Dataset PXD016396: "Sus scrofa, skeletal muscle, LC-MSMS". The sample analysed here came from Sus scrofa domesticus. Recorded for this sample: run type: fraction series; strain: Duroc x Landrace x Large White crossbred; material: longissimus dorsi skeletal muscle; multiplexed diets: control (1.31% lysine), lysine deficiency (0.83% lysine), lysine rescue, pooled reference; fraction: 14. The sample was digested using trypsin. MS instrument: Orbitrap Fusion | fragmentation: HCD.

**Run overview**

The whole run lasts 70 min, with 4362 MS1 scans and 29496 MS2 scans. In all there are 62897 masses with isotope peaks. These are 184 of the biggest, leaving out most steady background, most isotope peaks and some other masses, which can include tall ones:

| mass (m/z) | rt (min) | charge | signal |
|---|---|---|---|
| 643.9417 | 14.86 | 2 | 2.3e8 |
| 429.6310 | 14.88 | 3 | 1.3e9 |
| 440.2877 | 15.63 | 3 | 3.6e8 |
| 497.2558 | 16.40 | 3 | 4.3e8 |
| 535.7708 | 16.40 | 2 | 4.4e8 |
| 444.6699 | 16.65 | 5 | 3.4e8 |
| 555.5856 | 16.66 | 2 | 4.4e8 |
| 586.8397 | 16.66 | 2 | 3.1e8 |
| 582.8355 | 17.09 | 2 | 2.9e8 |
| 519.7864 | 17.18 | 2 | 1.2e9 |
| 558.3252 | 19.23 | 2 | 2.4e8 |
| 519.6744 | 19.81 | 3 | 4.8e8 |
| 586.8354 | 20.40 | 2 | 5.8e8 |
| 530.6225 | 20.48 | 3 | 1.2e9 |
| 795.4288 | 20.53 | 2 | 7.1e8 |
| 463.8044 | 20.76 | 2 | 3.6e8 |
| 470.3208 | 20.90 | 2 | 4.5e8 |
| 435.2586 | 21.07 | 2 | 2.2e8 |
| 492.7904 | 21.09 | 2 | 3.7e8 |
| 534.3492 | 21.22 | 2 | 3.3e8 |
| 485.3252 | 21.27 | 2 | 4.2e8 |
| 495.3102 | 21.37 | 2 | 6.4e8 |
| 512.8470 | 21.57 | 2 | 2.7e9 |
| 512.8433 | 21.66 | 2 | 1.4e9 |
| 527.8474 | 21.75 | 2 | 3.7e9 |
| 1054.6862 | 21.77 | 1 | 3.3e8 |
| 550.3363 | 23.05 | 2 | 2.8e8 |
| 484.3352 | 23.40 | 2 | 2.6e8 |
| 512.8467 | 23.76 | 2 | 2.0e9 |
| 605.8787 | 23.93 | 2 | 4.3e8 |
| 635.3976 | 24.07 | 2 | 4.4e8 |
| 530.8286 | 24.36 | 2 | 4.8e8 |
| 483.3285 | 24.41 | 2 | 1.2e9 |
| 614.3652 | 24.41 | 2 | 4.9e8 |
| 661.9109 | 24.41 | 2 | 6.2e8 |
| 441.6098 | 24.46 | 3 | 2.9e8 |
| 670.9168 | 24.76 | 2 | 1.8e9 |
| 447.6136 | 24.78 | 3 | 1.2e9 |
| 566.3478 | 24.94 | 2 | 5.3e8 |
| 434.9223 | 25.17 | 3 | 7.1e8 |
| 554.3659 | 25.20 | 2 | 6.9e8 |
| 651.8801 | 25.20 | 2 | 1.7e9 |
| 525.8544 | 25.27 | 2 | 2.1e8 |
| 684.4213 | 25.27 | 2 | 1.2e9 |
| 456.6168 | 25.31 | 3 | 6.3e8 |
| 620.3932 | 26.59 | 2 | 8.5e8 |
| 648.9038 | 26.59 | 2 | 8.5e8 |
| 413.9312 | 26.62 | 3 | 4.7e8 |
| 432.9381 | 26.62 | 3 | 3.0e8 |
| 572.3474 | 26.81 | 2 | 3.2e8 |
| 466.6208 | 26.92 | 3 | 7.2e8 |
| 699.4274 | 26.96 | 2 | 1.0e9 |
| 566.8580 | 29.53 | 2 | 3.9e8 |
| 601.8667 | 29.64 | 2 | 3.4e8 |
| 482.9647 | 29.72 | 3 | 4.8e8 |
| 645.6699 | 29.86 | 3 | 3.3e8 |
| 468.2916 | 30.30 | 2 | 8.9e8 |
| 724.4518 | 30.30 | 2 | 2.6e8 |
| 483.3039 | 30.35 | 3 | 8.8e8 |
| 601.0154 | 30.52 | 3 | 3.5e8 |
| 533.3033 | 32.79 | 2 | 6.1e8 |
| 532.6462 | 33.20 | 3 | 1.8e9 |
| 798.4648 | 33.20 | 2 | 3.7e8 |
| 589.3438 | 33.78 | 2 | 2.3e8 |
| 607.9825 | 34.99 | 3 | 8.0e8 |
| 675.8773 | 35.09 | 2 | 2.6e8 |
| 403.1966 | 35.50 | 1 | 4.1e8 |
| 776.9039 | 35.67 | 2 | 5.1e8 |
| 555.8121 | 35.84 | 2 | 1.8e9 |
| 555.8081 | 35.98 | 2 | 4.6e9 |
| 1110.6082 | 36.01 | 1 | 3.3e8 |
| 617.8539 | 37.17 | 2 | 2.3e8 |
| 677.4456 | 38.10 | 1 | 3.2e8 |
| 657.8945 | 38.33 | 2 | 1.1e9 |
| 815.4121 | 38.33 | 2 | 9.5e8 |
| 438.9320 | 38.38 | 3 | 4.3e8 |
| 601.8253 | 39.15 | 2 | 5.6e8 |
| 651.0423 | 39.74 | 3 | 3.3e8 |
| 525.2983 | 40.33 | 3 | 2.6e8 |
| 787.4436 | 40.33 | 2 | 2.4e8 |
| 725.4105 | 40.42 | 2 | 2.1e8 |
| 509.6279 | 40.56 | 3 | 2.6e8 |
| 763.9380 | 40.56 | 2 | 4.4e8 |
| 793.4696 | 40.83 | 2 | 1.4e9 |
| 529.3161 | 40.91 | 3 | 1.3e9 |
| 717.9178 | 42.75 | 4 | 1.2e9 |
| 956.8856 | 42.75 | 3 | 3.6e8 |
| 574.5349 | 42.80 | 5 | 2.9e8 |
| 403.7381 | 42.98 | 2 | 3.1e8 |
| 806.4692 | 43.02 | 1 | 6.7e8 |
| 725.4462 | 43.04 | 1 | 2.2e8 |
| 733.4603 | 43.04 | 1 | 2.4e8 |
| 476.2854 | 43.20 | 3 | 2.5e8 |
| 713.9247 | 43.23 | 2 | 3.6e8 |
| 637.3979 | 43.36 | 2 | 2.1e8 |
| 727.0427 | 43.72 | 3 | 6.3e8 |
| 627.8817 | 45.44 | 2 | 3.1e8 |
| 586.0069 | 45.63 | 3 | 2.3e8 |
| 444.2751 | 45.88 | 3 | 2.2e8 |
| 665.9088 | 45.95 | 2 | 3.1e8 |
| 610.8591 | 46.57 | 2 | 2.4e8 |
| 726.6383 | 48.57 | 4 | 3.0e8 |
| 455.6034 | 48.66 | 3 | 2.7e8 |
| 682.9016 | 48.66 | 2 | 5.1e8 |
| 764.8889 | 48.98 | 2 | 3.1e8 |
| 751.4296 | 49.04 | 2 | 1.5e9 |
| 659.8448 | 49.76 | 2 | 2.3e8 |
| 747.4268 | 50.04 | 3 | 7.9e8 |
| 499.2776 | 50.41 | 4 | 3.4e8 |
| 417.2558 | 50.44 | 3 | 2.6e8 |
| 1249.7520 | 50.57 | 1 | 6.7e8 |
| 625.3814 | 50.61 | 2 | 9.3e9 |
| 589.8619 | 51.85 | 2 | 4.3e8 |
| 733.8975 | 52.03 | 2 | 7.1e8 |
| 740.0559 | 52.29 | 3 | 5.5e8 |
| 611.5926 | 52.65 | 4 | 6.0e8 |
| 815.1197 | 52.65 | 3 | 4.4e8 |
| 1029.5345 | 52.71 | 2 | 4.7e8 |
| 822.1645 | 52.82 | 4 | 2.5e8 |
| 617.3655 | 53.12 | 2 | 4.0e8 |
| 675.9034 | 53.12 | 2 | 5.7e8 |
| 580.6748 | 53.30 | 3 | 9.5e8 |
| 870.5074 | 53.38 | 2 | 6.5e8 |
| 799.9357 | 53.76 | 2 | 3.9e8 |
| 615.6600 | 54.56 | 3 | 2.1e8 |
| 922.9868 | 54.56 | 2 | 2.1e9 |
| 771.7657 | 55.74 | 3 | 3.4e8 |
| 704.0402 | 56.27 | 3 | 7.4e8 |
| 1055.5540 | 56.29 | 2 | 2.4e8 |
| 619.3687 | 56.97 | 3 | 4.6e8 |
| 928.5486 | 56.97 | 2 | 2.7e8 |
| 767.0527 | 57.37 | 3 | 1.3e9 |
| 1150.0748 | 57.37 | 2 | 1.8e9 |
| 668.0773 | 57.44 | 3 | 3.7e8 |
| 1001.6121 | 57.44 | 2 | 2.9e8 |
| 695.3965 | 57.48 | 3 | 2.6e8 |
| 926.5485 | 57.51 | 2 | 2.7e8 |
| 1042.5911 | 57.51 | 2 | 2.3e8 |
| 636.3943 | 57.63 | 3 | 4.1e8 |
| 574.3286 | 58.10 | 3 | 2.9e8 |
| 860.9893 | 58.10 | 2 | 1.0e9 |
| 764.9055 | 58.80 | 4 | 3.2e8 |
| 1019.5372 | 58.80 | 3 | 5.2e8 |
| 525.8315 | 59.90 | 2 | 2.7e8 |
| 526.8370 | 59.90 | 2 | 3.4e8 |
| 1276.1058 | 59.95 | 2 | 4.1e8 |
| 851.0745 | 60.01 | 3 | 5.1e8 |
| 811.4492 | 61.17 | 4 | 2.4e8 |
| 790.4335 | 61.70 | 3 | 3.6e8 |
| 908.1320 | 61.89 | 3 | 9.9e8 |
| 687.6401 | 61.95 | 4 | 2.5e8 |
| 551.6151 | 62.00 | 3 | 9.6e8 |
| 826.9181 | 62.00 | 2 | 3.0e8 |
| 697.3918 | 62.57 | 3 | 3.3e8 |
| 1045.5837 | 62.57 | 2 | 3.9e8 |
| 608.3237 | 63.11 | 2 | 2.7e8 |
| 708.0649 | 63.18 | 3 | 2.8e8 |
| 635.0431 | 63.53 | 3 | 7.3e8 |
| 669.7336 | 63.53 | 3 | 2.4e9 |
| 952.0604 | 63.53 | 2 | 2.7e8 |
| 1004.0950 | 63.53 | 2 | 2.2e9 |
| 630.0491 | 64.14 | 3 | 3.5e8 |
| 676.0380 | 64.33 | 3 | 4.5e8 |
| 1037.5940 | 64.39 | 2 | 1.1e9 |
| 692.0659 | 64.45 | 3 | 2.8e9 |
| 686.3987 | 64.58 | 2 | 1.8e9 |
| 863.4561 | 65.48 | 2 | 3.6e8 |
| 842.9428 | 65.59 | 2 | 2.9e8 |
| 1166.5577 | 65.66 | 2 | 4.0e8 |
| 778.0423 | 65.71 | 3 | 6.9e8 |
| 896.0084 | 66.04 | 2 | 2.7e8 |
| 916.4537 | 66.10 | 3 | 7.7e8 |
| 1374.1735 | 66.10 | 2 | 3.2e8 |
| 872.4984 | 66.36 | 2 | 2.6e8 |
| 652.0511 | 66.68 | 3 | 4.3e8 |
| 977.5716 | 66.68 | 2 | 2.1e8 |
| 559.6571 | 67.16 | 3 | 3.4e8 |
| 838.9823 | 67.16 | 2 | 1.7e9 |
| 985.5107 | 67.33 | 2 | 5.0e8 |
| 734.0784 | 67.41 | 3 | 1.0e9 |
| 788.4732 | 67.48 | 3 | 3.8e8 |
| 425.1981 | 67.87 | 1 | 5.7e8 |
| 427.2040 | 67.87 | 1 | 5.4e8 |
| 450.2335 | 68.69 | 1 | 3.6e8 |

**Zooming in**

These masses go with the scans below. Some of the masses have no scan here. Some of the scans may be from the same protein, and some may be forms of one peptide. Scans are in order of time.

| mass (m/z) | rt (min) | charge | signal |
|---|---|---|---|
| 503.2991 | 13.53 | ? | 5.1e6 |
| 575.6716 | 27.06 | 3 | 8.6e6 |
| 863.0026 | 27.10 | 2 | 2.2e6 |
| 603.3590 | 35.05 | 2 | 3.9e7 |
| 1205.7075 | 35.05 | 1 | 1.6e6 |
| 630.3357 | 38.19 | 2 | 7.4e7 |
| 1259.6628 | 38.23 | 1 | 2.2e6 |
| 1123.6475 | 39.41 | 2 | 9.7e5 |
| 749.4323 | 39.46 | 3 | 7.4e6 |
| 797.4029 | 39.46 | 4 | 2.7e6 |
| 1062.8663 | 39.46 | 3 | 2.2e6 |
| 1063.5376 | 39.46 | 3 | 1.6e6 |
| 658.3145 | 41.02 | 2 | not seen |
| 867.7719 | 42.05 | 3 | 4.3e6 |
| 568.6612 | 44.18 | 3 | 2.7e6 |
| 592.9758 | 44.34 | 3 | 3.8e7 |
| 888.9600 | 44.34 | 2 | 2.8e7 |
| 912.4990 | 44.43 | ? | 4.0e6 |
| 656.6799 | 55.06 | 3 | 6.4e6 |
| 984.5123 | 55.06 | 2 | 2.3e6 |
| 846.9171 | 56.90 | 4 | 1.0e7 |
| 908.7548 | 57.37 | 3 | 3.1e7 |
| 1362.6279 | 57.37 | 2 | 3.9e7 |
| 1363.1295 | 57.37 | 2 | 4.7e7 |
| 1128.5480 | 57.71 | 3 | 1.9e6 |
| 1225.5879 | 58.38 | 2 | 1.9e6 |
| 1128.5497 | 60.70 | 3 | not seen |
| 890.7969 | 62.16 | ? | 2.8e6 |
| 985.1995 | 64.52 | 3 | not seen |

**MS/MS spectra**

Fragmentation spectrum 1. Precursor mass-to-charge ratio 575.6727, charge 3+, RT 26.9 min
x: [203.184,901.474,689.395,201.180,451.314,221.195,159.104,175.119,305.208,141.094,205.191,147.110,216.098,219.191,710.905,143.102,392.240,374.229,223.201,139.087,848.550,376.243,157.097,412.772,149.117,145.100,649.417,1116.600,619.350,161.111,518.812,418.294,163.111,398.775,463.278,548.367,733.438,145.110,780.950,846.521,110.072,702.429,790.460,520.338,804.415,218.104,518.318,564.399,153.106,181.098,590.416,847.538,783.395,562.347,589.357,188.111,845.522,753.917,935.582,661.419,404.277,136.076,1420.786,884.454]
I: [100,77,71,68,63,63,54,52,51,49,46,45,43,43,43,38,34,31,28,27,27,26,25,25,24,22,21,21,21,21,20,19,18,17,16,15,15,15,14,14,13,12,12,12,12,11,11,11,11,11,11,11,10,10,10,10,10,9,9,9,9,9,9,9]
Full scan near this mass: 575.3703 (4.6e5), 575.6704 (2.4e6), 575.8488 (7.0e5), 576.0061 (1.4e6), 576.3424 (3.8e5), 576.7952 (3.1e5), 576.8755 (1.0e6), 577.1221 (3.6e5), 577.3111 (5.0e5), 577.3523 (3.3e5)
Peak labels:
- 175.119: y1
- 689.395: y6
- 804.415: y7
- 901.474: y8
- 392.240: b1
- 412.772: b2^2+
- 518.812: b4^2+
- 619.350: b6^2+
- 884.454: y8-NH3
- 1420.786: b8-NH3
- 710.905: b8-NH3^2+
Candidate sequences:
#1 (+304.21)-SK(+304.21)PDSNLSIR (prob. 0.99)
From: Titin (A0A480SN35)

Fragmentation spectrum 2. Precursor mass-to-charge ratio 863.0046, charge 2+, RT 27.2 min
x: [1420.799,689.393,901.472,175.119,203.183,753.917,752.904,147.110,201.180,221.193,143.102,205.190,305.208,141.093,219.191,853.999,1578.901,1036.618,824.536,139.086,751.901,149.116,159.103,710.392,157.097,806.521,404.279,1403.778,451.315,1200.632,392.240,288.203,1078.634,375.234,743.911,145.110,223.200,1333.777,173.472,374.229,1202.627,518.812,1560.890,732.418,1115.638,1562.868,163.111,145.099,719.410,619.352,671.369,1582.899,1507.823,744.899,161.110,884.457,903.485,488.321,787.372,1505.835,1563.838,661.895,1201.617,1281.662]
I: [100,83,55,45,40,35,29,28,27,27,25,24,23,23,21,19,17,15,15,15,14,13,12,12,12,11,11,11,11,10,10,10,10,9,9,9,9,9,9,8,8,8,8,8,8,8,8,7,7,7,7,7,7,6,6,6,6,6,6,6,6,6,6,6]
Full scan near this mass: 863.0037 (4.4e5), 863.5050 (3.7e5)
Same neutral mass as scan 1, in a different charge state and at about the same time. Shared peaks include that scan's b1, b6^2+, y1, y6 and y8.
Peak labels:
- 175.119: y1
- 288.203: y2
- 375.234: y3
- 488.321: y4
- 689.393: y6
- 901.472: y8
- 1333.777: y9
- 392.240: b1
- 824.536: b2
- 1036.618: b4
- 619.352: b6^2+
- 719.410: b8^2+
- 1420.799: b8-NH3
- 853.999: p-H2O^2+
- 732.418: internal-K(+304.21)PDS
Candidate sequences:
#1 (+304.21)-SK(+304.21)PDSNLSIR (prob. 0.99)
From: Titin (A0A480SN35)

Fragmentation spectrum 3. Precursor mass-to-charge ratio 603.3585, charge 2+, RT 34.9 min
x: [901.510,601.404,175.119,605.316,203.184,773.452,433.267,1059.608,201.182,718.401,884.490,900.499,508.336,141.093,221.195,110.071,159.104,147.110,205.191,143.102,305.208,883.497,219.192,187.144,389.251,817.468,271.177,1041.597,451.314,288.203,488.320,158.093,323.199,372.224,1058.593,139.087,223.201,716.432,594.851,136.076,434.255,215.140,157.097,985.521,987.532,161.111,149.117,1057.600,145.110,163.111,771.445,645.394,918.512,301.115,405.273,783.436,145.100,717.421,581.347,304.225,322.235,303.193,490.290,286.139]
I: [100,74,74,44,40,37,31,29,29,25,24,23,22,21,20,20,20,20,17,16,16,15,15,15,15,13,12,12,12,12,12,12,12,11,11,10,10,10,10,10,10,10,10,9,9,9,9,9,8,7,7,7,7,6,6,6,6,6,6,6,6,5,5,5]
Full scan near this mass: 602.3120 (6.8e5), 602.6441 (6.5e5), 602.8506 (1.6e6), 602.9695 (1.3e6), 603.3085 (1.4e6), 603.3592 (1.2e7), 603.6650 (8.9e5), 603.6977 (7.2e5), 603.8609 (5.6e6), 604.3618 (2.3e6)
Peak labels:
- 175.119: y1
- 288.203: y2
- 389.251: y3
- 488.320: y4
- 601.404: y5
- 716.432: y6
- 773.452: y7
- 433.267: b1
- 490.290: b2
- 605.316: b3
- 718.401: b4
- 817.468: b5
- 918.512: b6
- 158.093: y1-NH3
- 271.177: y2-NH3
- 372.224: y3-NH3
- 900.499: b6-H2O
- 405.273: a1
- 594.851: p-NH3^2+
- 187.144: internal-TI-CO
- 215.140: internal-TI
- 286.139: internal-GDL
Candidate sequences:
#1 (+304.21)-QGDLVTIR (prob. 0.99)
From: Titin (A0A480SN35)

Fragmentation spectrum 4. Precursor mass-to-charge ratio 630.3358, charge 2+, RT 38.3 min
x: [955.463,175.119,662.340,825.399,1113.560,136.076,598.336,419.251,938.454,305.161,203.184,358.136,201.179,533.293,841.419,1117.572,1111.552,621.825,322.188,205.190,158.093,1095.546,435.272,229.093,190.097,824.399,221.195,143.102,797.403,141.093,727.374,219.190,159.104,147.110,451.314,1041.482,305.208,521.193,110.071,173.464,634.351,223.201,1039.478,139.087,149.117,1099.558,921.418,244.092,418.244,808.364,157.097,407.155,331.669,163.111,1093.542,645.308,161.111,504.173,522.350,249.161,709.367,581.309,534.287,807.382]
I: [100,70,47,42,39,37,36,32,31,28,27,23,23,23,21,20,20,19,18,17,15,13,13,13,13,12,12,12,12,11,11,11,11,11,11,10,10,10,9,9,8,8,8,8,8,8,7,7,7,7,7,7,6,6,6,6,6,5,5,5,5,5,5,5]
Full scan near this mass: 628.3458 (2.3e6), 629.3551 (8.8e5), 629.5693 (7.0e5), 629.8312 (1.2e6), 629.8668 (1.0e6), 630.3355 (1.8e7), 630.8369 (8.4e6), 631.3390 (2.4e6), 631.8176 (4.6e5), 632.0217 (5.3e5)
Peak labels:
- 175.119: y1
- 322.188: y2
- 435.272: y3
- 598.336: y4
- 727.374: y5
- 841.419: y6
- 419.251: b1
- 533.293: b2
- 662.340: b3
- 825.399: b4
- 158.093: y1-NH3
- 305.161: y2-NH3
- 418.244: y3-NH3
- 581.309: y4-NH3
- 709.367: y5-H2O
- 824.399: y6-NH3
- 645.308: b3-NH3
- 807.382: b4-H2O
- 808.364: b4-NH3
- 634.351: a3
- 797.403: a4
- 621.825: p-NH3^2+
- 244.092: internal-NE
- 407.155: internal-NEY
- 136.076: imm Y
Candidate sequences:
#1 (+304.21)-NNEYIFR (prob. 0.99)
From: Titin (A0A480SN35)

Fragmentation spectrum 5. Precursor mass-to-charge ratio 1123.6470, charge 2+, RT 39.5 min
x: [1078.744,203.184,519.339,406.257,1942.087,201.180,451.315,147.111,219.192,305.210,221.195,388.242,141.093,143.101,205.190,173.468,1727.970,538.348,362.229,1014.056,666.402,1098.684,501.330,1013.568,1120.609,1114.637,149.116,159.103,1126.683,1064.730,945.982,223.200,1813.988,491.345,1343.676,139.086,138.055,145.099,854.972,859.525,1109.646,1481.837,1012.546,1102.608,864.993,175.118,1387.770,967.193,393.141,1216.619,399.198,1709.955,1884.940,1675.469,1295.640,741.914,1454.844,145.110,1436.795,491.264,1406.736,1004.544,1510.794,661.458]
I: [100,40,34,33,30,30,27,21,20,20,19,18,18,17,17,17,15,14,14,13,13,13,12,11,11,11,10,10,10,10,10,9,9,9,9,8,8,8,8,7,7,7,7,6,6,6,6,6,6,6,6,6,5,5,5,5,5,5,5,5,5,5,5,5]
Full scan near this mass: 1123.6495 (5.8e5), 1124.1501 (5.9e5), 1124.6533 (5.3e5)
Peak labels:
- 451.315: y1
- 538.348: y2
- 666.402: y4
- 1120.609: y8
- 1387.770: y11
- 1727.970: y14
- 406.257: b1
- 519.339: b2
- 859.525: b5
- 1126.683: b8
- 1481.837: b11
- 854.972: b14^2+
- 1102.608: y8-H2O
- 1709.955: y14-H2O
- 501.330: b2-H2O
- 1109.646: b8-NH3
- 491.345: a2
- 1098.684: a8
- 1114.637: p-H2O^2+
- 305.210: whole tag
Candidate sequences:
#1 (+304.21)-TIPSRPGIPEEVGASK(+304.21) (prob. 0.99)
From: Titin (A0A480SN35)

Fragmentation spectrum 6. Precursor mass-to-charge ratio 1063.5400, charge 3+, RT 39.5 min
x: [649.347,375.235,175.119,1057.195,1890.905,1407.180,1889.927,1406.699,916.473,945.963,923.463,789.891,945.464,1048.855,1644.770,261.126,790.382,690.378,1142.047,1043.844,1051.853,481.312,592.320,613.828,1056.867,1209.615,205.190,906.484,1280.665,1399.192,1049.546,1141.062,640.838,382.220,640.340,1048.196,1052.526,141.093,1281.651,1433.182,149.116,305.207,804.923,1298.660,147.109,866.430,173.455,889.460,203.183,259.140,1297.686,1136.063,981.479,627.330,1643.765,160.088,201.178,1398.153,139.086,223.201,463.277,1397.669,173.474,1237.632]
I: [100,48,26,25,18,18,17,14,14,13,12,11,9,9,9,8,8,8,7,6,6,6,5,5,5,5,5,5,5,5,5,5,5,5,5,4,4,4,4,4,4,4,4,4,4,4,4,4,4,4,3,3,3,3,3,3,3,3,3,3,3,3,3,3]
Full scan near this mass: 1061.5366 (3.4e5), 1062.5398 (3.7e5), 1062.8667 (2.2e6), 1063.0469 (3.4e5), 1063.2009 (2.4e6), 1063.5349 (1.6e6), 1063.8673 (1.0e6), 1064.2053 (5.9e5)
Peak labels:
- 175.119: y1
- 375.235: y3
- 690.378: y6
- 916.473: y8
- 613.828: y11^2+
- 1297.686: y12
- 649.347: y12^2+
- 804.923: y15^2+
- 1141.062: y21^2+
- 463.277: b2
- 592.320: b3
- 906.484: b6
- 789.891: b12^2+
- 1889.927: b15
- 945.464: b15^2+
- 1136.063: b19^2+
- 1298.660: b22^2+
- 1406.699: b24^2+
- 259.140: y2-NH3
- 1209.615: y11-NH3
- 1280.665: y12-NH3
- 640.340: y12-H2O^2+
- 640.838: y12-NH3^2+
- 889.460: b6-NH3
- 1397.669: b24-H2O^2+
- 1398.153: b24-NH3^2+
- 1056.867: p-H2O^3+
- 1057.195: p-NH3^3+
- 382.220: internal-APGR
- 945.963: b15^2+ M+1
Candidate sequences:
#1 (+304.21)-ASEASRPMMAQNPVDAPGRPEVTDVTR isolated at M+2 (prob. 0.90)
From: Titin (A0A480SN35)

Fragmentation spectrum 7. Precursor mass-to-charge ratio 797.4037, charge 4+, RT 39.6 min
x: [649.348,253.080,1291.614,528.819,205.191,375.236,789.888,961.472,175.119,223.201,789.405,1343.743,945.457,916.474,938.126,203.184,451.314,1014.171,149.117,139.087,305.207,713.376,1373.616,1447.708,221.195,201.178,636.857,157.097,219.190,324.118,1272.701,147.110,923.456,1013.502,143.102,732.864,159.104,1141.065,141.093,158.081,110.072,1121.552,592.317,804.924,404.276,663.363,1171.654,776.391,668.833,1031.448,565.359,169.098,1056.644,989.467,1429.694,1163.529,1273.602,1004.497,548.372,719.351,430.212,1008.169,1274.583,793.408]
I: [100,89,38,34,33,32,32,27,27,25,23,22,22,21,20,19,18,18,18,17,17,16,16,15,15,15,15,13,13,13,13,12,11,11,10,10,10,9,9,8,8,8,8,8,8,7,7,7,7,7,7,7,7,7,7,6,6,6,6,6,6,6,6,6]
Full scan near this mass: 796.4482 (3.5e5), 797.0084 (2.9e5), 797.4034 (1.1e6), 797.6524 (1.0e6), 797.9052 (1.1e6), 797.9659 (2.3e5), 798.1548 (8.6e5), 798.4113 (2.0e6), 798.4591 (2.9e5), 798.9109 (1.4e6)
Peak labels:
- 175.119: y1
- 375.236: y3
- 916.474: y8
- 649.348: y12^2+
- 804.924: y15^2+
- 1141.065: y21^2+
- 592.317: b3
- 663.363: b4
- 668.833: b10^2+
- 732.864: b11^2+
- 789.888: b12^2+
- 945.457: b15^2+
- 938.126: b24^3+
- 1447.708: b11-NH3
Candidate sequences:
#1 (+304.21)-ASEASRPMMAQNPVDAPGRPEVTDVTR (prob. 0.90)
From: Titin (A0A480SN35)

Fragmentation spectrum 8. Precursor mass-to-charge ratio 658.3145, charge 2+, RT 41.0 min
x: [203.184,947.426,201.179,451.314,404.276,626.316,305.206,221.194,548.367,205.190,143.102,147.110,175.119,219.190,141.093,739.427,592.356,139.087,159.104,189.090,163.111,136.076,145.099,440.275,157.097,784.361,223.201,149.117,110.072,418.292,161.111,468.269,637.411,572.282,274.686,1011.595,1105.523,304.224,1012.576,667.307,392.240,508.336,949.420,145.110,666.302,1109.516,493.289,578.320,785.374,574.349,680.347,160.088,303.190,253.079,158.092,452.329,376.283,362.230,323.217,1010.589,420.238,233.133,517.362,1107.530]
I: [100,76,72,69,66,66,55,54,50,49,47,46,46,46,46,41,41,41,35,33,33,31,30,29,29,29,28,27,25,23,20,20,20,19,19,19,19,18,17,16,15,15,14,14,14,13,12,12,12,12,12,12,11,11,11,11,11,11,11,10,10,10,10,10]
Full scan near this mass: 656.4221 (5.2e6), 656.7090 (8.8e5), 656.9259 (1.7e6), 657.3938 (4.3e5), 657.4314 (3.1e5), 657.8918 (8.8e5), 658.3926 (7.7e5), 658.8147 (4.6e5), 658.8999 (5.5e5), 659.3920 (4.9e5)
Peak labels:
- 175.119: y1
- 572.282: y4
- 468.269: b1
- 158.092: y1-NH3
- 784.361: y6-CH4SO
- 440.275: a1
- 626.316: p-CH4SO^2+
- 136.076: imm Y
Candidate sequences:
#1 (+304.21)-YM(+15.99)EYSFR (prob. 0.90)
From: Titin (A0A480SN35)

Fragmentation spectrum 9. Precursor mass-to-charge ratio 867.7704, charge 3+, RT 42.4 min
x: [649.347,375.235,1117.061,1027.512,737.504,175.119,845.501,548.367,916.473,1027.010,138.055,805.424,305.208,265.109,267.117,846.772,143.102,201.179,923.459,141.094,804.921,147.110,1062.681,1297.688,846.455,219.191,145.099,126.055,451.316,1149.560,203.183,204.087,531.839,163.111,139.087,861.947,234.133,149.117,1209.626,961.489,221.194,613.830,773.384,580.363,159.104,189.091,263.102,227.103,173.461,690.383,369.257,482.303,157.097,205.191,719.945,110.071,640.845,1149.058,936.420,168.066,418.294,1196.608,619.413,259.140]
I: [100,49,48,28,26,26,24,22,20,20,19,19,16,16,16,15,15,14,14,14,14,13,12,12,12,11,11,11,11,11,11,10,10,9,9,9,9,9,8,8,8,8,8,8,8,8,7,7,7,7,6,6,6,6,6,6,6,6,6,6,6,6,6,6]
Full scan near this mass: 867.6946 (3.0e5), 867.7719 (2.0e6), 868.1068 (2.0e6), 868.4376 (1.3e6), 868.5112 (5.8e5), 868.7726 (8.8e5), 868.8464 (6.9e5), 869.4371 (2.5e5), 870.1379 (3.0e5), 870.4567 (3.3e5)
Relative to scan 7, this peptide measures about 585.30 Da lighter. Recurring here: scan 7's y1, y3, y8, y12^2+ and y15^2+.
Peak labels:
- 175.119: y1
- 375.235: y3
- 690.383: y6
- 916.473: y8
- 613.830: y11^2+
- 1297.688: y12
- 649.347: y12^2+
- 804.921: y15^2+
- 861.947: y16^2+
- 961.489: y18^2+
- 1027.010: y19^2+
- 259.140: y2-NH3
- 1209.626: y11-NH3
- 805.424: y15^2+ M+1
- 1027.512: y19^2+ M+1
Candidate sequences:
#1 (+304.21)-PM(+15.99)MAQNPVDAPGRPEVTDVTR (prob. 0.60)
#2 (+304.21)-PMM(+15.99)AQNPVDAPGRPEVTDVTR (prob. 0.20)
#3 (+304.21)-P(+15.99)MMAQNPVDAPGRPEVTDVTR (prob. 0.15)
Too few site-determining ions to place the modification firmly.
From: Titin (A0A480SN35)

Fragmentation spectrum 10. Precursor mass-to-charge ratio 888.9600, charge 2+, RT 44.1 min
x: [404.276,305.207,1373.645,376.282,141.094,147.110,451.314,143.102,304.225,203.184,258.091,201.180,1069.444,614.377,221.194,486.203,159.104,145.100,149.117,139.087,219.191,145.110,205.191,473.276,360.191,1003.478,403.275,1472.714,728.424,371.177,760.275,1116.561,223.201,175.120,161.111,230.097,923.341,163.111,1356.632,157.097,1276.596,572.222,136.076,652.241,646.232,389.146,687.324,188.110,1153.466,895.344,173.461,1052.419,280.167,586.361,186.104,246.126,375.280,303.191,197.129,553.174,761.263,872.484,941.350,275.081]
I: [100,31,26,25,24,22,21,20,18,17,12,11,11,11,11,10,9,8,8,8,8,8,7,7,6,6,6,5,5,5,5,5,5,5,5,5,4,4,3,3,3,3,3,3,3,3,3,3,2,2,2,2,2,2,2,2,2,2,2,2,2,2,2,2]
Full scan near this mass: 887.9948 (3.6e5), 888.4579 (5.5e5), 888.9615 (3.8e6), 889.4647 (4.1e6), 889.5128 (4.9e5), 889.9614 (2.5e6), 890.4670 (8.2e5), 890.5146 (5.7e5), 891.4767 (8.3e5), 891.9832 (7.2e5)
Peak labels:
- 451.314: y1
- 614.377: y2
- 728.424: y3
- 1003.478: y5
- 1116.561: y6
- 1276.596: y7
- 1373.645: y8
- 687.324: y8^2+
- 404.276: b1
- 1356.632: y8-NH3
- 376.282: a1
- 389.146: internal-C(+57.02)LD
- 486.203: internal-PC(+57.02)LD
- 646.232: internal-PC(+57.02)LDC(+57.02)
- 760.275: internal-PC(+57.02)LDC(+57.02)N
- 136.076: imm Y
Candidate sequences:
#1 (+304.21)-VPC(+57.02)LDC(+57.02)NYK(+304.21) (prob. 0.99)
From: Titin (A0A480SN35)

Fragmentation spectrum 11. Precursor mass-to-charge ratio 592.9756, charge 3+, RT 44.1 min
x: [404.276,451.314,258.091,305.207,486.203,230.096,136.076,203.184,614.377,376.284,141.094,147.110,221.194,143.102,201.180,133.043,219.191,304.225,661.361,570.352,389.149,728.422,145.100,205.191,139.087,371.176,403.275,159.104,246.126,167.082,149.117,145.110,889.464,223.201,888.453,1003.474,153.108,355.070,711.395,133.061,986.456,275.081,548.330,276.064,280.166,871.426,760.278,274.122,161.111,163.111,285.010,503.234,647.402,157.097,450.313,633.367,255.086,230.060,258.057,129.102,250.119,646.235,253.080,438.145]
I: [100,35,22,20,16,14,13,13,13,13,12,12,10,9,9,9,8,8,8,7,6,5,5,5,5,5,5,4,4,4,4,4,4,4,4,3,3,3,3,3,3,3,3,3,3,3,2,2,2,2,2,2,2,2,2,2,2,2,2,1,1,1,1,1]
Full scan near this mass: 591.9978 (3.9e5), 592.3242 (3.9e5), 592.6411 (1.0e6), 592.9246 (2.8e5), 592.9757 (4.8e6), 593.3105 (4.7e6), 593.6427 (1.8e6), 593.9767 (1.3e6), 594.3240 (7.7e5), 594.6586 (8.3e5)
The same neutral mass as scan 10, at another charge and at about the same time. Recurring here: scan 10's b1, y1, y2, y3 and y5.
Peak labels:
- 451.314: y1
- 614.377: y2
- 728.422: y3
- 888.453: y4
- 1003.474: y5
- 404.276: b1
- 661.361: b3
- 889.464: b5
- 711.395: y3-NH3
- 871.426: y4-NH3
- 986.456: y5-NH3
- 376.284: a1
- 633.367: a3
- 230.096: internal-PC(+57.02)-CO
- 246.126: internal-C(+57.02)L-CO
- 258.091: internal-PC(+57.02)
- 274.122: internal-C(+57.02)L
- 275.081: internal-C(+57.02)N
- 276.064: internal-DC(+57.02)
- 389.149: internal-C(+57.02)LD
- 133.043: imm C(cam)
- 136.076: imm Y
Candidate sequences:
#1 (+304.21)-VPC(+57.02)LDC(+57.02)NYK(+304.21) (prob. 0.99)
From: Titin (A0A480SN35)

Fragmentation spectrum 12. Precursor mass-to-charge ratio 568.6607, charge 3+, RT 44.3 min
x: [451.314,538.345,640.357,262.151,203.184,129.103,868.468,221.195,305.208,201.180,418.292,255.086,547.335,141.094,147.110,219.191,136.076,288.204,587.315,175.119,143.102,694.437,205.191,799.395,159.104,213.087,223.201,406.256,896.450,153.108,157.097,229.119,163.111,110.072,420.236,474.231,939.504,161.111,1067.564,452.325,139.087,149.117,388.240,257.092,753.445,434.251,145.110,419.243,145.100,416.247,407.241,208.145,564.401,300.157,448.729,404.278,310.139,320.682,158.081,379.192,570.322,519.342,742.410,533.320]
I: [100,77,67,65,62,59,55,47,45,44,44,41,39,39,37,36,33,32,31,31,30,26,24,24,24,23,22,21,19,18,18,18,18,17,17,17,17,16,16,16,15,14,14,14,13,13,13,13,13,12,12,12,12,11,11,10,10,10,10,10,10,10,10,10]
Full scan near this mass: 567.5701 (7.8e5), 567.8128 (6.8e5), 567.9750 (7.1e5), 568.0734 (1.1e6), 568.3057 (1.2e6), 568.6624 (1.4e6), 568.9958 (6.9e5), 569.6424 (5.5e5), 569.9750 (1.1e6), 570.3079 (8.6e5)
Peak labels:
- 451.314: y1
- 538.345: y2
- 694.437: y4
- 406.256: b1
- 640.357: b3
- 753.445: b4
- 868.468: b5
- 939.504: b6
- 1067.564: b8
- 136.076: imm Y
Candidate sequences:
#1 (+304.21)-TYALN(+0.98)AAGVSK(+304.21) (prob. 0.99)
From: Titin (A0A480SN35)

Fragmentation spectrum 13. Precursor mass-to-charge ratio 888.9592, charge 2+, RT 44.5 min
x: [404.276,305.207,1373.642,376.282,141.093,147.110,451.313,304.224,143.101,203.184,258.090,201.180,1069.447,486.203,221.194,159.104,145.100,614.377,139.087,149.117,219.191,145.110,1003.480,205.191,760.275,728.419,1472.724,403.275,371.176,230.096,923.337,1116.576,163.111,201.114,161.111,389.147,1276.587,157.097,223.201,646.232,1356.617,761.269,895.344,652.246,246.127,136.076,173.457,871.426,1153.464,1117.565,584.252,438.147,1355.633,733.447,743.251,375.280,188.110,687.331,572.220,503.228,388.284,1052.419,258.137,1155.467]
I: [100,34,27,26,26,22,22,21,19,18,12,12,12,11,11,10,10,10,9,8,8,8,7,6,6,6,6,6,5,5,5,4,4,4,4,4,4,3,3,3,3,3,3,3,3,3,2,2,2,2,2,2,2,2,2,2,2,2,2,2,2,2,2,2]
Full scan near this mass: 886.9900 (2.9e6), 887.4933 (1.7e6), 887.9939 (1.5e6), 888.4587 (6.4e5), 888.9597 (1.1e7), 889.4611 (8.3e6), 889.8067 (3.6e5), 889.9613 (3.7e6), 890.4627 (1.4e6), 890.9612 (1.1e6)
The same neutral mass as scan 11, at another charge and at about the same time. The peaks in common include scan 11's b1, y1, y2, y3 and y5.
Peak labels:
- 451.313: y1
- 614.377: y2
- 728.419: y3
- 1003.480: y5
- 1116.576: y6
- 1276.587: y7
- 1373.642: y8
- 687.331: y8^2+
- 404.276: b1
- 871.426: y4-NH3
- 1355.633: y8-H2O
- 1356.617: y8-NH3
- 376.282: a1
- 389.147: internal-C(+57.02)LD
- 646.232: internal-PC(+57.02)LDC(+57.02)
- 760.275: internal-PC(+57.02)LDC(+57.02)N
- 136.076: imm Y
Candidate sequences:
#1 (+304.21)-VPC(+57.02)LDC(+57.02)NYK(+304.21) (prob. 0.99)
From: Titin (A0A480SN35)

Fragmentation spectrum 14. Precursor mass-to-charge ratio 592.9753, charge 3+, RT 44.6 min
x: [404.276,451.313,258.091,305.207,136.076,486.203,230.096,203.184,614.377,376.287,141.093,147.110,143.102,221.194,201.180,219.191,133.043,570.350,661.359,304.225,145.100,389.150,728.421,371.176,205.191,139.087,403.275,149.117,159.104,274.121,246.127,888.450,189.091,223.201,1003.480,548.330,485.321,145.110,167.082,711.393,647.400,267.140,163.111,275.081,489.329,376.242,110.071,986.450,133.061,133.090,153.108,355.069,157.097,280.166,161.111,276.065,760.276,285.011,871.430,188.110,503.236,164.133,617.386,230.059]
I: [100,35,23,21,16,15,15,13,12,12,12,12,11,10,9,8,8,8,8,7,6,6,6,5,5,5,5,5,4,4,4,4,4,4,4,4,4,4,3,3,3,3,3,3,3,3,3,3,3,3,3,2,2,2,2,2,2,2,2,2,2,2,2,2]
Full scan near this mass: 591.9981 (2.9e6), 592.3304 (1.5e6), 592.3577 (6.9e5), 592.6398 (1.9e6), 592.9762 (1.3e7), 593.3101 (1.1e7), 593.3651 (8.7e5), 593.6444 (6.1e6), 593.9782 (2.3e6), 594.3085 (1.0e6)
The same neutral mass as scan 13, in a different charge state and at about the same time. The peaks in common include scan 13's b1, y1, y2, y3 and y5.
Peak labels:
- 451.313: y1
- 614.377: y2
- 728.421: y3
- 888.450: y4
- 1003.480: y5
- 404.276: b1
- 661.359: b3
- 711.393: y3-NH3
- 871.430: y4-NH3
- 986.450: y5-NH3
- 376.287: a1
- 230.096: internal-PC(+57.02)-CO
- 246.127: internal-C(+57.02)L-CO
- 258.091: internal-PC(+57.02)
- 274.121: internal-C(+57.02)L
- 275.081: internal-C(+57.02)N
- 276.065: internal-DC(+57.02)
- 133.043: imm C(cam)
- 136.076: imm Y
Candidate sequences:
#1 (+304.21)-VPC(+57.02)LDC(+57.02)NYK(+304.21) (prob. 0.99)
From: Titin (A0A480SN35)

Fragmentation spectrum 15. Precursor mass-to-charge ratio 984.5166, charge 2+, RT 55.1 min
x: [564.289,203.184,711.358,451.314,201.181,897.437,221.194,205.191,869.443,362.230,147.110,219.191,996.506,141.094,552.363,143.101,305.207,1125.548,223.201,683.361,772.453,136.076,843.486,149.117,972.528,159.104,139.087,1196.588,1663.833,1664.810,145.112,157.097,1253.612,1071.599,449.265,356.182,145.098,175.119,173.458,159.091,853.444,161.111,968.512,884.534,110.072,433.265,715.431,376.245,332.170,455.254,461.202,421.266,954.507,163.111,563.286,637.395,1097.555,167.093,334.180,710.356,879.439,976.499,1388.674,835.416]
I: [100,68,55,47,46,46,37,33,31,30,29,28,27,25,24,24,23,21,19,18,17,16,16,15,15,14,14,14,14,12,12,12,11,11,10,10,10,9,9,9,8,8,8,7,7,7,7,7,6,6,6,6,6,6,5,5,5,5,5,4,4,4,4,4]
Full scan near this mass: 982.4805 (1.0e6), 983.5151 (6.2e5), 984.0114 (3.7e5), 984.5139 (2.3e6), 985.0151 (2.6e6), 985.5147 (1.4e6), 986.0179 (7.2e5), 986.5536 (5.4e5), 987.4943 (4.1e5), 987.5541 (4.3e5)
Peak labels:
- 451.314: y1
- 552.363: y2
- 715.431: y3
- 772.453: y4
- 843.486: y5
- 972.528: y6
- 1071.599: y7
- 362.230: b1
- 449.265: b2
- 564.289: b3
- 711.358: b4
- 897.437: b5
- 996.506: b6
- 1125.548: b7
- 1196.588: b8
- 1253.612: b9
- 954.507: y6-H2O
- 879.439: b5-H2O
- 421.266: a2
- 683.361: a4
- 869.443: a5
- 968.512: a6
- 1097.555: a7
- 136.076: imm Y
- 159.091: imm W
Candidate sequences:
#1 (+304.21)-GSDFWVEAGYTK(+304.21) (prob. 0.99)
From: Titin (A0A480SN35)

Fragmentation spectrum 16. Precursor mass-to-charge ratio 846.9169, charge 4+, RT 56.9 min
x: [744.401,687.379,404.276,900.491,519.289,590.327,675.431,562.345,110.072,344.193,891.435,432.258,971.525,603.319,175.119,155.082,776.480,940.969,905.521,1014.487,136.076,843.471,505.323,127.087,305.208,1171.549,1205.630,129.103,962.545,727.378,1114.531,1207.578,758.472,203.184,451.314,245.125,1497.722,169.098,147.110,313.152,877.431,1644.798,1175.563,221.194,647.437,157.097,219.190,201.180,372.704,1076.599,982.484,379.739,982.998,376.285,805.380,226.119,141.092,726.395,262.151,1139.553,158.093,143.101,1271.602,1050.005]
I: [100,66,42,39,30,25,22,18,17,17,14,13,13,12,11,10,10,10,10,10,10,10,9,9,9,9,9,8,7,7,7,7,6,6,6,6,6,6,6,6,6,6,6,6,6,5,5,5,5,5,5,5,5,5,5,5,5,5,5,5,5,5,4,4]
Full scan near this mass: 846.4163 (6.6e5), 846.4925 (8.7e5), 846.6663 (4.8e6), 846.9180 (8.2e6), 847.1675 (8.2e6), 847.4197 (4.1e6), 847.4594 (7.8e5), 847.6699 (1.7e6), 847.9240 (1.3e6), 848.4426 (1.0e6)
Peak labels:
- 175.119: y1
- 262.151: y2
- 432.258: y4
- 519.289: y5
- 590.327: y6
- 687.379: y7
- 344.193: y7^2+
- 744.401: y8
- 372.704: y8^2+
- 843.471: y9
- 900.491: y10
- 971.525: y11
- 404.276: b1
- 505.323: b2
- 562.345: b3
- 675.431: b4
- 776.480: b5
- 905.521: b6
- 962.545: b7
- 1076.599: b8
- 1205.630: b9
- 1497.722: b11
- 1644.798: b12
- 891.435: b13^2+
- 940.969: b14^2+
- 1014.487: b15^2+
- 1050.005: b16^2+
- 1114.531: b17^2+
- 1171.549: b18^2+
- 158.093: y1-NH3
- 245.125: y2-NH3
- 726.395: y8-H2O
- 727.378: y8-NH3
- 758.472: b5-H2O
- 376.285: a1
- 647.437: a4
- 127.087: internal-GP-CO
- 129.103: internal-GV-CO
- 155.082: internal-GP
- 157.097: internal-GV
- 169.098: internal-PA
- 226.119: internal-GPA
- 313.152: internal-GPAS
- 110.072: imm H
- 136.076: imm Y
Candidate sequences:
#1 (+304.21)-VTGLTEGNEYEFHVM(+15.99)AENAAGVGPASGISR isolated at M+1 (prob. 0.98)
From: Titin (A0A480SN35)

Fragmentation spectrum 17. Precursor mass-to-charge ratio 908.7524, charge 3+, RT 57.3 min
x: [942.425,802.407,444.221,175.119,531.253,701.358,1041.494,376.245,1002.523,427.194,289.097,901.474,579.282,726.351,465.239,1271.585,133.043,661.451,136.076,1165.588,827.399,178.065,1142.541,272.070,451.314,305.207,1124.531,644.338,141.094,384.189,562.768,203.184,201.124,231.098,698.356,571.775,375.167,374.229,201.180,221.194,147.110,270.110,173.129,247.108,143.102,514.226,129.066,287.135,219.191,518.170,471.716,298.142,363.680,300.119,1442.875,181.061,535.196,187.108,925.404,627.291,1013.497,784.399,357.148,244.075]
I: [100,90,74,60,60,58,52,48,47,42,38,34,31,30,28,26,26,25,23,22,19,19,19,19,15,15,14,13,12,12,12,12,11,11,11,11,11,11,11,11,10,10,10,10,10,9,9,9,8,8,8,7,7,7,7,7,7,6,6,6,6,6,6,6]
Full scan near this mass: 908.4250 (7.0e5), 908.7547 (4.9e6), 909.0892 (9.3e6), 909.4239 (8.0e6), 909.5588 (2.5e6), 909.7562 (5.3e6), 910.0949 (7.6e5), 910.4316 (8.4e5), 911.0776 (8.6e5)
Peak labels:
- 175.119: y1
- 444.221: y4
- 531.253: y5
- 644.338: y6
- 701.358: y7
- 802.407: y8
- 901.474: y9
- 1002.523: y10
- 1165.588: y11
- 465.239: b1
- 579.282: b2
- 726.351: b3
- 827.399: b4
- 942.425: b5
- 1041.494: b6
- 1142.541: b7
- 1271.585: b8
- 427.194: y4-NH3
- 514.226: y5-NH3
- 784.399: y8-H2O
- 925.404: b5-NH3
- 1124.531: b7-H2O
- 698.356: a3
- 1013.497: a6
- 173.129: internal-VT-CO
- 201.124: internal-VT
- 231.098: internal-TE
- 270.110: internal-PGD
- 289.097: internal-C(+57.02)Q
- 133.043: imm C(cam)
- 136.076: imm Y
Candidate sequences:
#1 (+304.21)-C(+57.02)NFTDVTEC(+57.02)QYTVTGLSPGDR (prob. 0.99)
From: Titin (A0A480SN35)

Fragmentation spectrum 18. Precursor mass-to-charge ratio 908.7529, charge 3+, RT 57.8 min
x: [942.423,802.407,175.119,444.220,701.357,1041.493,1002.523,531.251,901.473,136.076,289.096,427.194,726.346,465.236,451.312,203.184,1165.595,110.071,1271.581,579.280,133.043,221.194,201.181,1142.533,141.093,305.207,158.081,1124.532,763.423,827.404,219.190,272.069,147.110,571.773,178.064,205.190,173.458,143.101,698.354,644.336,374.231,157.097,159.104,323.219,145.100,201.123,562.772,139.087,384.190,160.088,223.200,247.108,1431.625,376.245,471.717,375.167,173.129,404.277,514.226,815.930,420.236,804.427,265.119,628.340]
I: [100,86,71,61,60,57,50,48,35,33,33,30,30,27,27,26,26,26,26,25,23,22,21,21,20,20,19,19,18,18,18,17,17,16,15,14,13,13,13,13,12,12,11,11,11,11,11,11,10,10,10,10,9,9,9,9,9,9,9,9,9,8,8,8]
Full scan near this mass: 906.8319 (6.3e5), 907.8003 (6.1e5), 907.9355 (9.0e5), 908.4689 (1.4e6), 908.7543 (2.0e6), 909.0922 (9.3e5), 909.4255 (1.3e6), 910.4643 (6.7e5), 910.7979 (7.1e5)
Same precursor as scan 17. Recurring here: scan 17's y4, y5, y6, y7, y8, y9, y10 and y11.
Peak labels:
- 175.119: y1
- 444.220: y4
- 531.251: y5
- 644.336: y6
- 701.357: y7
- 802.407: y8
- 901.473: y9
- 1002.523: y10
- 1165.595: y11
- 465.236: b1
- 579.280: b2
- 726.346: b3
- 827.404: b4
- 942.423: b5
- 1041.493: b6
- 1142.533: b7
- 1271.581: b8
- 1431.625: b9
- 427.194: y4-NH3
- 514.226: y5-NH3
- 1124.532: b7-H2O
- 698.354: a3
- 173.129: internal-VT-CO
- 201.123: internal-VT
- 247.108: internal-YT-H2O
- 265.119: internal-YT
- 289.096: internal-C(+57.02)Q
- 133.043: imm C(cam)
- 136.076: imm Y
Candidate sequences:
#1 (+304.21)-C(+57.02)NFTDVTEC(+57.02)QYTVTGLSPGDR (prob. 0.99)
From: Titin (A0A480SN35)

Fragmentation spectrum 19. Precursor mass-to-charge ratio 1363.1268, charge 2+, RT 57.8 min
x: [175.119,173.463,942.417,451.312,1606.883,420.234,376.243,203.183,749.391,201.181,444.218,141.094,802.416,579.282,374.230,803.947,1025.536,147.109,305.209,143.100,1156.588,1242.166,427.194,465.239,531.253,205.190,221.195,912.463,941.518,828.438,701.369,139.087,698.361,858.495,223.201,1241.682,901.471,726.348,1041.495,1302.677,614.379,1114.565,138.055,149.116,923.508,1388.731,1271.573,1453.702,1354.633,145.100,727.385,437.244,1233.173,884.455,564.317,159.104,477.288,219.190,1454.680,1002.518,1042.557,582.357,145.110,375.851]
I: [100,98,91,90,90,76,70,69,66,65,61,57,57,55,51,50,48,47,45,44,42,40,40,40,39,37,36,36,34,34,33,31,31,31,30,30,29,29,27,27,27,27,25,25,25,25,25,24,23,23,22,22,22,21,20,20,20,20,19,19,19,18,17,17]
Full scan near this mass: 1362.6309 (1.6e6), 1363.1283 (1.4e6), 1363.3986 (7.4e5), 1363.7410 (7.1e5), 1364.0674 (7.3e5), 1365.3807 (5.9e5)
Peak labels:
- 175.119: y1
- 444.218: y4
- 531.253: y5
- 701.369: y7
- 802.416: y8
- 901.471: y9
- 1002.518: y10
- 1453.702: y13
- 465.239: b1
- 579.282: b2
- 726.348: b3
- 942.417: b5
- 1041.495: b6
- 1271.573: b8
- 427.194: y4-NH3
- 884.455: y9-NH3
- 437.244: a1
- 698.361: a3
- 305.209: whole tag
Candidate sequences:
#1 (+304.21)-C(+57.02)NFTDVTEC(+57.02)QYTVTGLSPGDR isolated at M+1 (prob. 0.98)
From: Titin (A0A480SN35)

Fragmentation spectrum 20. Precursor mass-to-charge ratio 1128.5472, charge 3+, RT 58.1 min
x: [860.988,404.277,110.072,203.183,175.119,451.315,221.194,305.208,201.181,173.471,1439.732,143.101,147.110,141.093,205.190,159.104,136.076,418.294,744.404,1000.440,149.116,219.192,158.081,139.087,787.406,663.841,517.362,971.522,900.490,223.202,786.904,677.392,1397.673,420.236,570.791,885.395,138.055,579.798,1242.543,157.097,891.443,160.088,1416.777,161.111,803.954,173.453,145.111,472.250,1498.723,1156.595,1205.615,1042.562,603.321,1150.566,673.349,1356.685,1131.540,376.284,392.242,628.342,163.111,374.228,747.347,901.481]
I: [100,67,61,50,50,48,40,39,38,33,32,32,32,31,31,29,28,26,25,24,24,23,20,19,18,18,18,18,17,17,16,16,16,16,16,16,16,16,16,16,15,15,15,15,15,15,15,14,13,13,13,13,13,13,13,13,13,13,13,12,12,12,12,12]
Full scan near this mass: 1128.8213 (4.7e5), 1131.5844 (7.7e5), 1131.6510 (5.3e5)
Peak labels:
- 175.119: y1
- 744.404: y8
- 900.490: y10
- 971.522: y11
- 1042.562: y12
- 1156.595: y13
- 1356.685: y15
- 404.277: b1
- 1205.615: b9
- 891.443: b13^2+
- 1397.673: b24^2+
- 376.284: a1
- 110.072: imm H
- 136.076: imm Y
Candidate sequences:
#1 (+304.21)-VTGLTEGNEYEFHVM(+15.99)AENAAGVGPASGISR (prob. 0.90)
From: Titin (A0A480SN35)

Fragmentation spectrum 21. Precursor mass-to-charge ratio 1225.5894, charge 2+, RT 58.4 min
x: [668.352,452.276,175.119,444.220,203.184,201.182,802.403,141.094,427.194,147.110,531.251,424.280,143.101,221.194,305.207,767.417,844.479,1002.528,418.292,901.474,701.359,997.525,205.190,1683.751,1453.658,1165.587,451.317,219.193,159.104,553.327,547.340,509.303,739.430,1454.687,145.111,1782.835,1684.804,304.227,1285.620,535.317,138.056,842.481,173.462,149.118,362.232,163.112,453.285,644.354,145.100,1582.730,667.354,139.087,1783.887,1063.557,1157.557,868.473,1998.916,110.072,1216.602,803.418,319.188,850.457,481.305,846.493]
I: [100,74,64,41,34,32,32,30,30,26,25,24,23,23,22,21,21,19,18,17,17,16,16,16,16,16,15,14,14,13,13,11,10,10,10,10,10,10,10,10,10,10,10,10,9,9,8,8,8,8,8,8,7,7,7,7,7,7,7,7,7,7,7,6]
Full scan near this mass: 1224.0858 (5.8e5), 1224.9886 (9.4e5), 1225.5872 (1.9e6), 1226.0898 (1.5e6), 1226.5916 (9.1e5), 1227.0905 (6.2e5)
Against scan 17, this peptide measures about 274.07 Da lighter. Shared peaks include scan 17's y1, y4, y5, y7, y8, y9, y10 and y11. Shifted by that mass: that scan's b3 to 452.276 (b1 here), b4 to 553.327 (b2 here), b5 to 668.352 (b3 here), b6 to 767.417 (b4 here), b7 to 868.473 (b5 here).
Peak labels:
- 175.119: y1
- 444.220: y4
- 531.251: y5
- 701.359: y7
- 802.403: y8
- 901.474: y9
- 1002.528: y10
- 1165.587: y11
- 1453.658: y13
- 1582.730: y14
- 1683.751: y15
- 1782.835: y16
- 1998.916: y18
- 452.276: b1
- 553.327: b2
- 668.352: b3
- 767.417: b4
- 868.473: b5
- 997.525: b6
- 1157.557: b7
- 1285.620: b8
- 427.194: y4-NH3
- 535.317: b2-H2O
- 850.457: b5-H2O
- 424.280: a1
- 739.430: a4
- 1216.602: p-H2O^2+
Candidate sequences:
#1 (+304.21)-FTDVTEC(+57.02)QYTVTGLSPGDR (prob. 0.99)
From: Titin (A0A480SN35)

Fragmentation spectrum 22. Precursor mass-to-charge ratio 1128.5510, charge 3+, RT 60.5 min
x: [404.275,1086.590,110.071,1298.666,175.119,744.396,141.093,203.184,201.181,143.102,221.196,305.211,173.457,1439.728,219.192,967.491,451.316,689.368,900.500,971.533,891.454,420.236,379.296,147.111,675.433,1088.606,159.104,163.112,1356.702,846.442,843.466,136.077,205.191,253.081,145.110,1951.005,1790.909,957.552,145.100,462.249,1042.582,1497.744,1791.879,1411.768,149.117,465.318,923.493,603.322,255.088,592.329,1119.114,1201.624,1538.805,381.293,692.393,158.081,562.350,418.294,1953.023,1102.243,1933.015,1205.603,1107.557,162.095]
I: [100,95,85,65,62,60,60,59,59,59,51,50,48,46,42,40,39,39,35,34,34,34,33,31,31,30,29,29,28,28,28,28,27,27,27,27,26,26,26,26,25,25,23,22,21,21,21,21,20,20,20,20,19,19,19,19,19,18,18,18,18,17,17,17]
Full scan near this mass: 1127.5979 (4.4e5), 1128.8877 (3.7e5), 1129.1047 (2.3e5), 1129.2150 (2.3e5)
Same precursor as scan 20, but 2 min later. Recurring here: scan 20's b1, b13^2+, y1, y8, y10, y11, y12 and y15.
Peak labels:
- 175.119: y1
- 744.396: y8
- 843.466: y9
- 900.500: y10
- 971.533: y11
- 1042.582: y12
- 1356.702: y15
- 404.275: b1
- 562.350: b3
- 675.433: b4
- 1497.744: b11
- 891.454: b13^2+
- 1439.728: y16-CH4SO
- 1538.805: y17-CH4SO
- 110.071: imm H
- 136.077: imm Y
- 305.211: whole tag
Candidate sequences:
#1 (+304.21)-VTGLTEGNEYEFHVM(+15.99)AENAAGVGPASGISR (prob. 0.90)
From: Titin (A0A480SN35)

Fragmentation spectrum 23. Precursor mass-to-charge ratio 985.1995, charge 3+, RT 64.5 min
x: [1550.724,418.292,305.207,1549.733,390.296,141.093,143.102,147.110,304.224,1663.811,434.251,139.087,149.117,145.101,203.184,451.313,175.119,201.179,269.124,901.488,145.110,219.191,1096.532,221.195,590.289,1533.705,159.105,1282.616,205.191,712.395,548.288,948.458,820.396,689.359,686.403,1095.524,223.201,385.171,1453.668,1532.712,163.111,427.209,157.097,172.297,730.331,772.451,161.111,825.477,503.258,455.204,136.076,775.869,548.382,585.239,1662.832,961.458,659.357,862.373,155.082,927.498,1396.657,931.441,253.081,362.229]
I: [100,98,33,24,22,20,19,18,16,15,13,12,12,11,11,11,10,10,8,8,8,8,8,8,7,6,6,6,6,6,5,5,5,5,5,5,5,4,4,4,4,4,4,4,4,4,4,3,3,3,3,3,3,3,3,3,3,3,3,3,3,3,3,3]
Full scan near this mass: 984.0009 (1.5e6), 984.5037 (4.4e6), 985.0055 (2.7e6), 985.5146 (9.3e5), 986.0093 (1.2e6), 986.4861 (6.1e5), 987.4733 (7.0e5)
Peak labels:
- 451.313: y1
- 712.395: y3
- 825.477: y4
- 434.251: b1
- 659.357: b3
- 772.451: b4
- 901.488: b5
Candidate sequences:
#1 (+304.21)-EPQIEPTADLTGITN(+0.98)QLITC(+57.02)K(+304.21) isolated at M+2 (prob. 0.35)
#2 (+304.21)-EPQIEPTADLTGITNQLITC(+57.02)K(+304.21) isolated at M+3 (prob. 0.30)
#3 (+304.21)-EPQIEPTADLTGITNQ(+0.98)LITC(+57.02)K(+304.21) isolated at M+2 (prob. 0.10)
#4 something unlisted (prob. 0.25)
Deamidation and a 13C precursor both add about 1 Da.
From: Titin (A0A480SN35), if the peptide is right

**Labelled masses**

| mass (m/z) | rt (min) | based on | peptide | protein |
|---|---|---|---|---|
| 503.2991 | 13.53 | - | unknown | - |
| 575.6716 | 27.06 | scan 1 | (+304.21)-SK(+304.21)PDSNLSIR | Titin (A0A480SN35) |
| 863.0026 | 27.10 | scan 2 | (+304.21)-SK(+304.21)PDSNLSIR | Titin (A0A480SN35) |
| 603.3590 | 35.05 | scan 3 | (+304.21)-QGDLVTIR | Titin (A0A480SN35) |
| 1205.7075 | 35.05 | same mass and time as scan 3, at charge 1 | (+304.21)-QGDLVTIR | Titin (A0A480SN35) |
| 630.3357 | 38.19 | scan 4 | (+304.21)-NNEYIFR | Titin (A0A480SN35) |
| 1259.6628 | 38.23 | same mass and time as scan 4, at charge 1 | (+304.21)-NNEYIFR | Titin (A0A480SN35) |
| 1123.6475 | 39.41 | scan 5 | (+304.21)-TIPSRPGIPEEVGASK(+304.21) | Titin (A0A480SN35) |
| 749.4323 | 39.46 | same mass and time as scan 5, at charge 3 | (+304.21)-TIPSRPGIPEEVGASK(+304.21) | Titin (A0A480SN35) |
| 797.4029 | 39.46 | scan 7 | (+304.21)-ASEASRPMMAQNPVDAPGRPEVTDVTR | Titin (A0A480SN35) |
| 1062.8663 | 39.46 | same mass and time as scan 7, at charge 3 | (+304.21)-ASEASRPMMAQNPVDAPGRPEVTDVTR | Titin (A0A480SN35) |
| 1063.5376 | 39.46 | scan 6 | (+304.21)-ASEASRPMMAQNPVDAPGRPEVTDVTR isolated at M+2 | Titin (A0A480SN35) |
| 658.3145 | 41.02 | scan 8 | (+304.21)-YM(+15.99)EYSFR | Titin (A0A480SN35) |
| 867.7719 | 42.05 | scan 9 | (+304.21)-PM(+15.99)MAQNPVDAPGRPEVTDVTR (site uncertain) | Titin (A0A480SN35) |
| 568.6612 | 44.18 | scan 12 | (+304.21)-TYALN(+0.98)AAGVSK(+304.21) | Titin (A0A480SN35) |
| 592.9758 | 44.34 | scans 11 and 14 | (+304.21)-VPC(+57.02)LDC(+57.02)NYK(+304.21) | Titin (A0A480SN35) |
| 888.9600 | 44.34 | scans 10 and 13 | (+304.21)-VPC(+57.02)LDC(+57.02)NYK(+304.21) | Titin (A0A480SN35) |
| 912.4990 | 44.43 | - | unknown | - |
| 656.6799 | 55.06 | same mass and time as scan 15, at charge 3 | (+304.21)-GSDFWVEAGYTK(+304.21) | Titin (A0A480SN35) |
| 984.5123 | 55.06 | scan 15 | (+304.21)-GSDFWVEAGYTK(+304.21) | Titin (A0A480SN35) |
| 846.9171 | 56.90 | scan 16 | (+304.21)-VTGLTEGNEYEFHVM(+15.99)AENAAGVGPASGISR isolated at M+1 | Titin (A0A480SN35) |
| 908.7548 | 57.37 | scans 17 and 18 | (+304.21)-C(+57.02)NFTDVTEC(+57.02)QYTVTGLSPGDR | Titin (A0A480SN35) |
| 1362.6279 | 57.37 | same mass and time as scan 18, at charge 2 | (+304.21)-C(+57.02)NFTDVTEC(+57.02)QYTVTGLSPGDR | Titin (A0A480SN35) |
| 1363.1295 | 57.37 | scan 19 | (+304.21)-C(+57.02)NFTDVTEC(+57.02)QYTVTGLSPGDR isolated at M+1 | Titin (A0A480SN35) |
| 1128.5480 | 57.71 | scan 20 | (+304.21)-VTGLTEGNEYEFHVM(+15.99)AENAAGVGPASGISR | Titin (A0A480SN35) |
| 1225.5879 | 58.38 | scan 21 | (+304.21)-FTDVTEC(+57.02)QYTVTGLSPGDR | Titin (A0A480SN35) |
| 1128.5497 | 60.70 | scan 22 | (+304.21)-VTGLTEGNEYEFHVM(+15.99)AENAAGVGPASGISR | Titin (A0A480SN35) |
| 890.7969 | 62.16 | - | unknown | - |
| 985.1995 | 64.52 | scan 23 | (+304.21)-EPQIEPTADLTGITN(+0.98)QLITC(+57.02)K(+304.21) isolated at M+2 (only a guess) | Titin (A0A480SN35), if the peptide is right |

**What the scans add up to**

- Scans 1, 2, 3, 4, 5, 6, 7, 8, 9, 10, 11, 12, 13, 14, 15, 16, 17, 18, 19, 20, 21 and 22: 13 peptides of Titin (A0A480SN35). These scans cover residues 22678-22698, 22989-23018, 23167-23176, 23363-23374, 23583-23589, 23668-23676, 23690-23727, 23828-23835, 23982-23988 and 24013-24028 of its 28113 residues. Scan 23 may belong here too.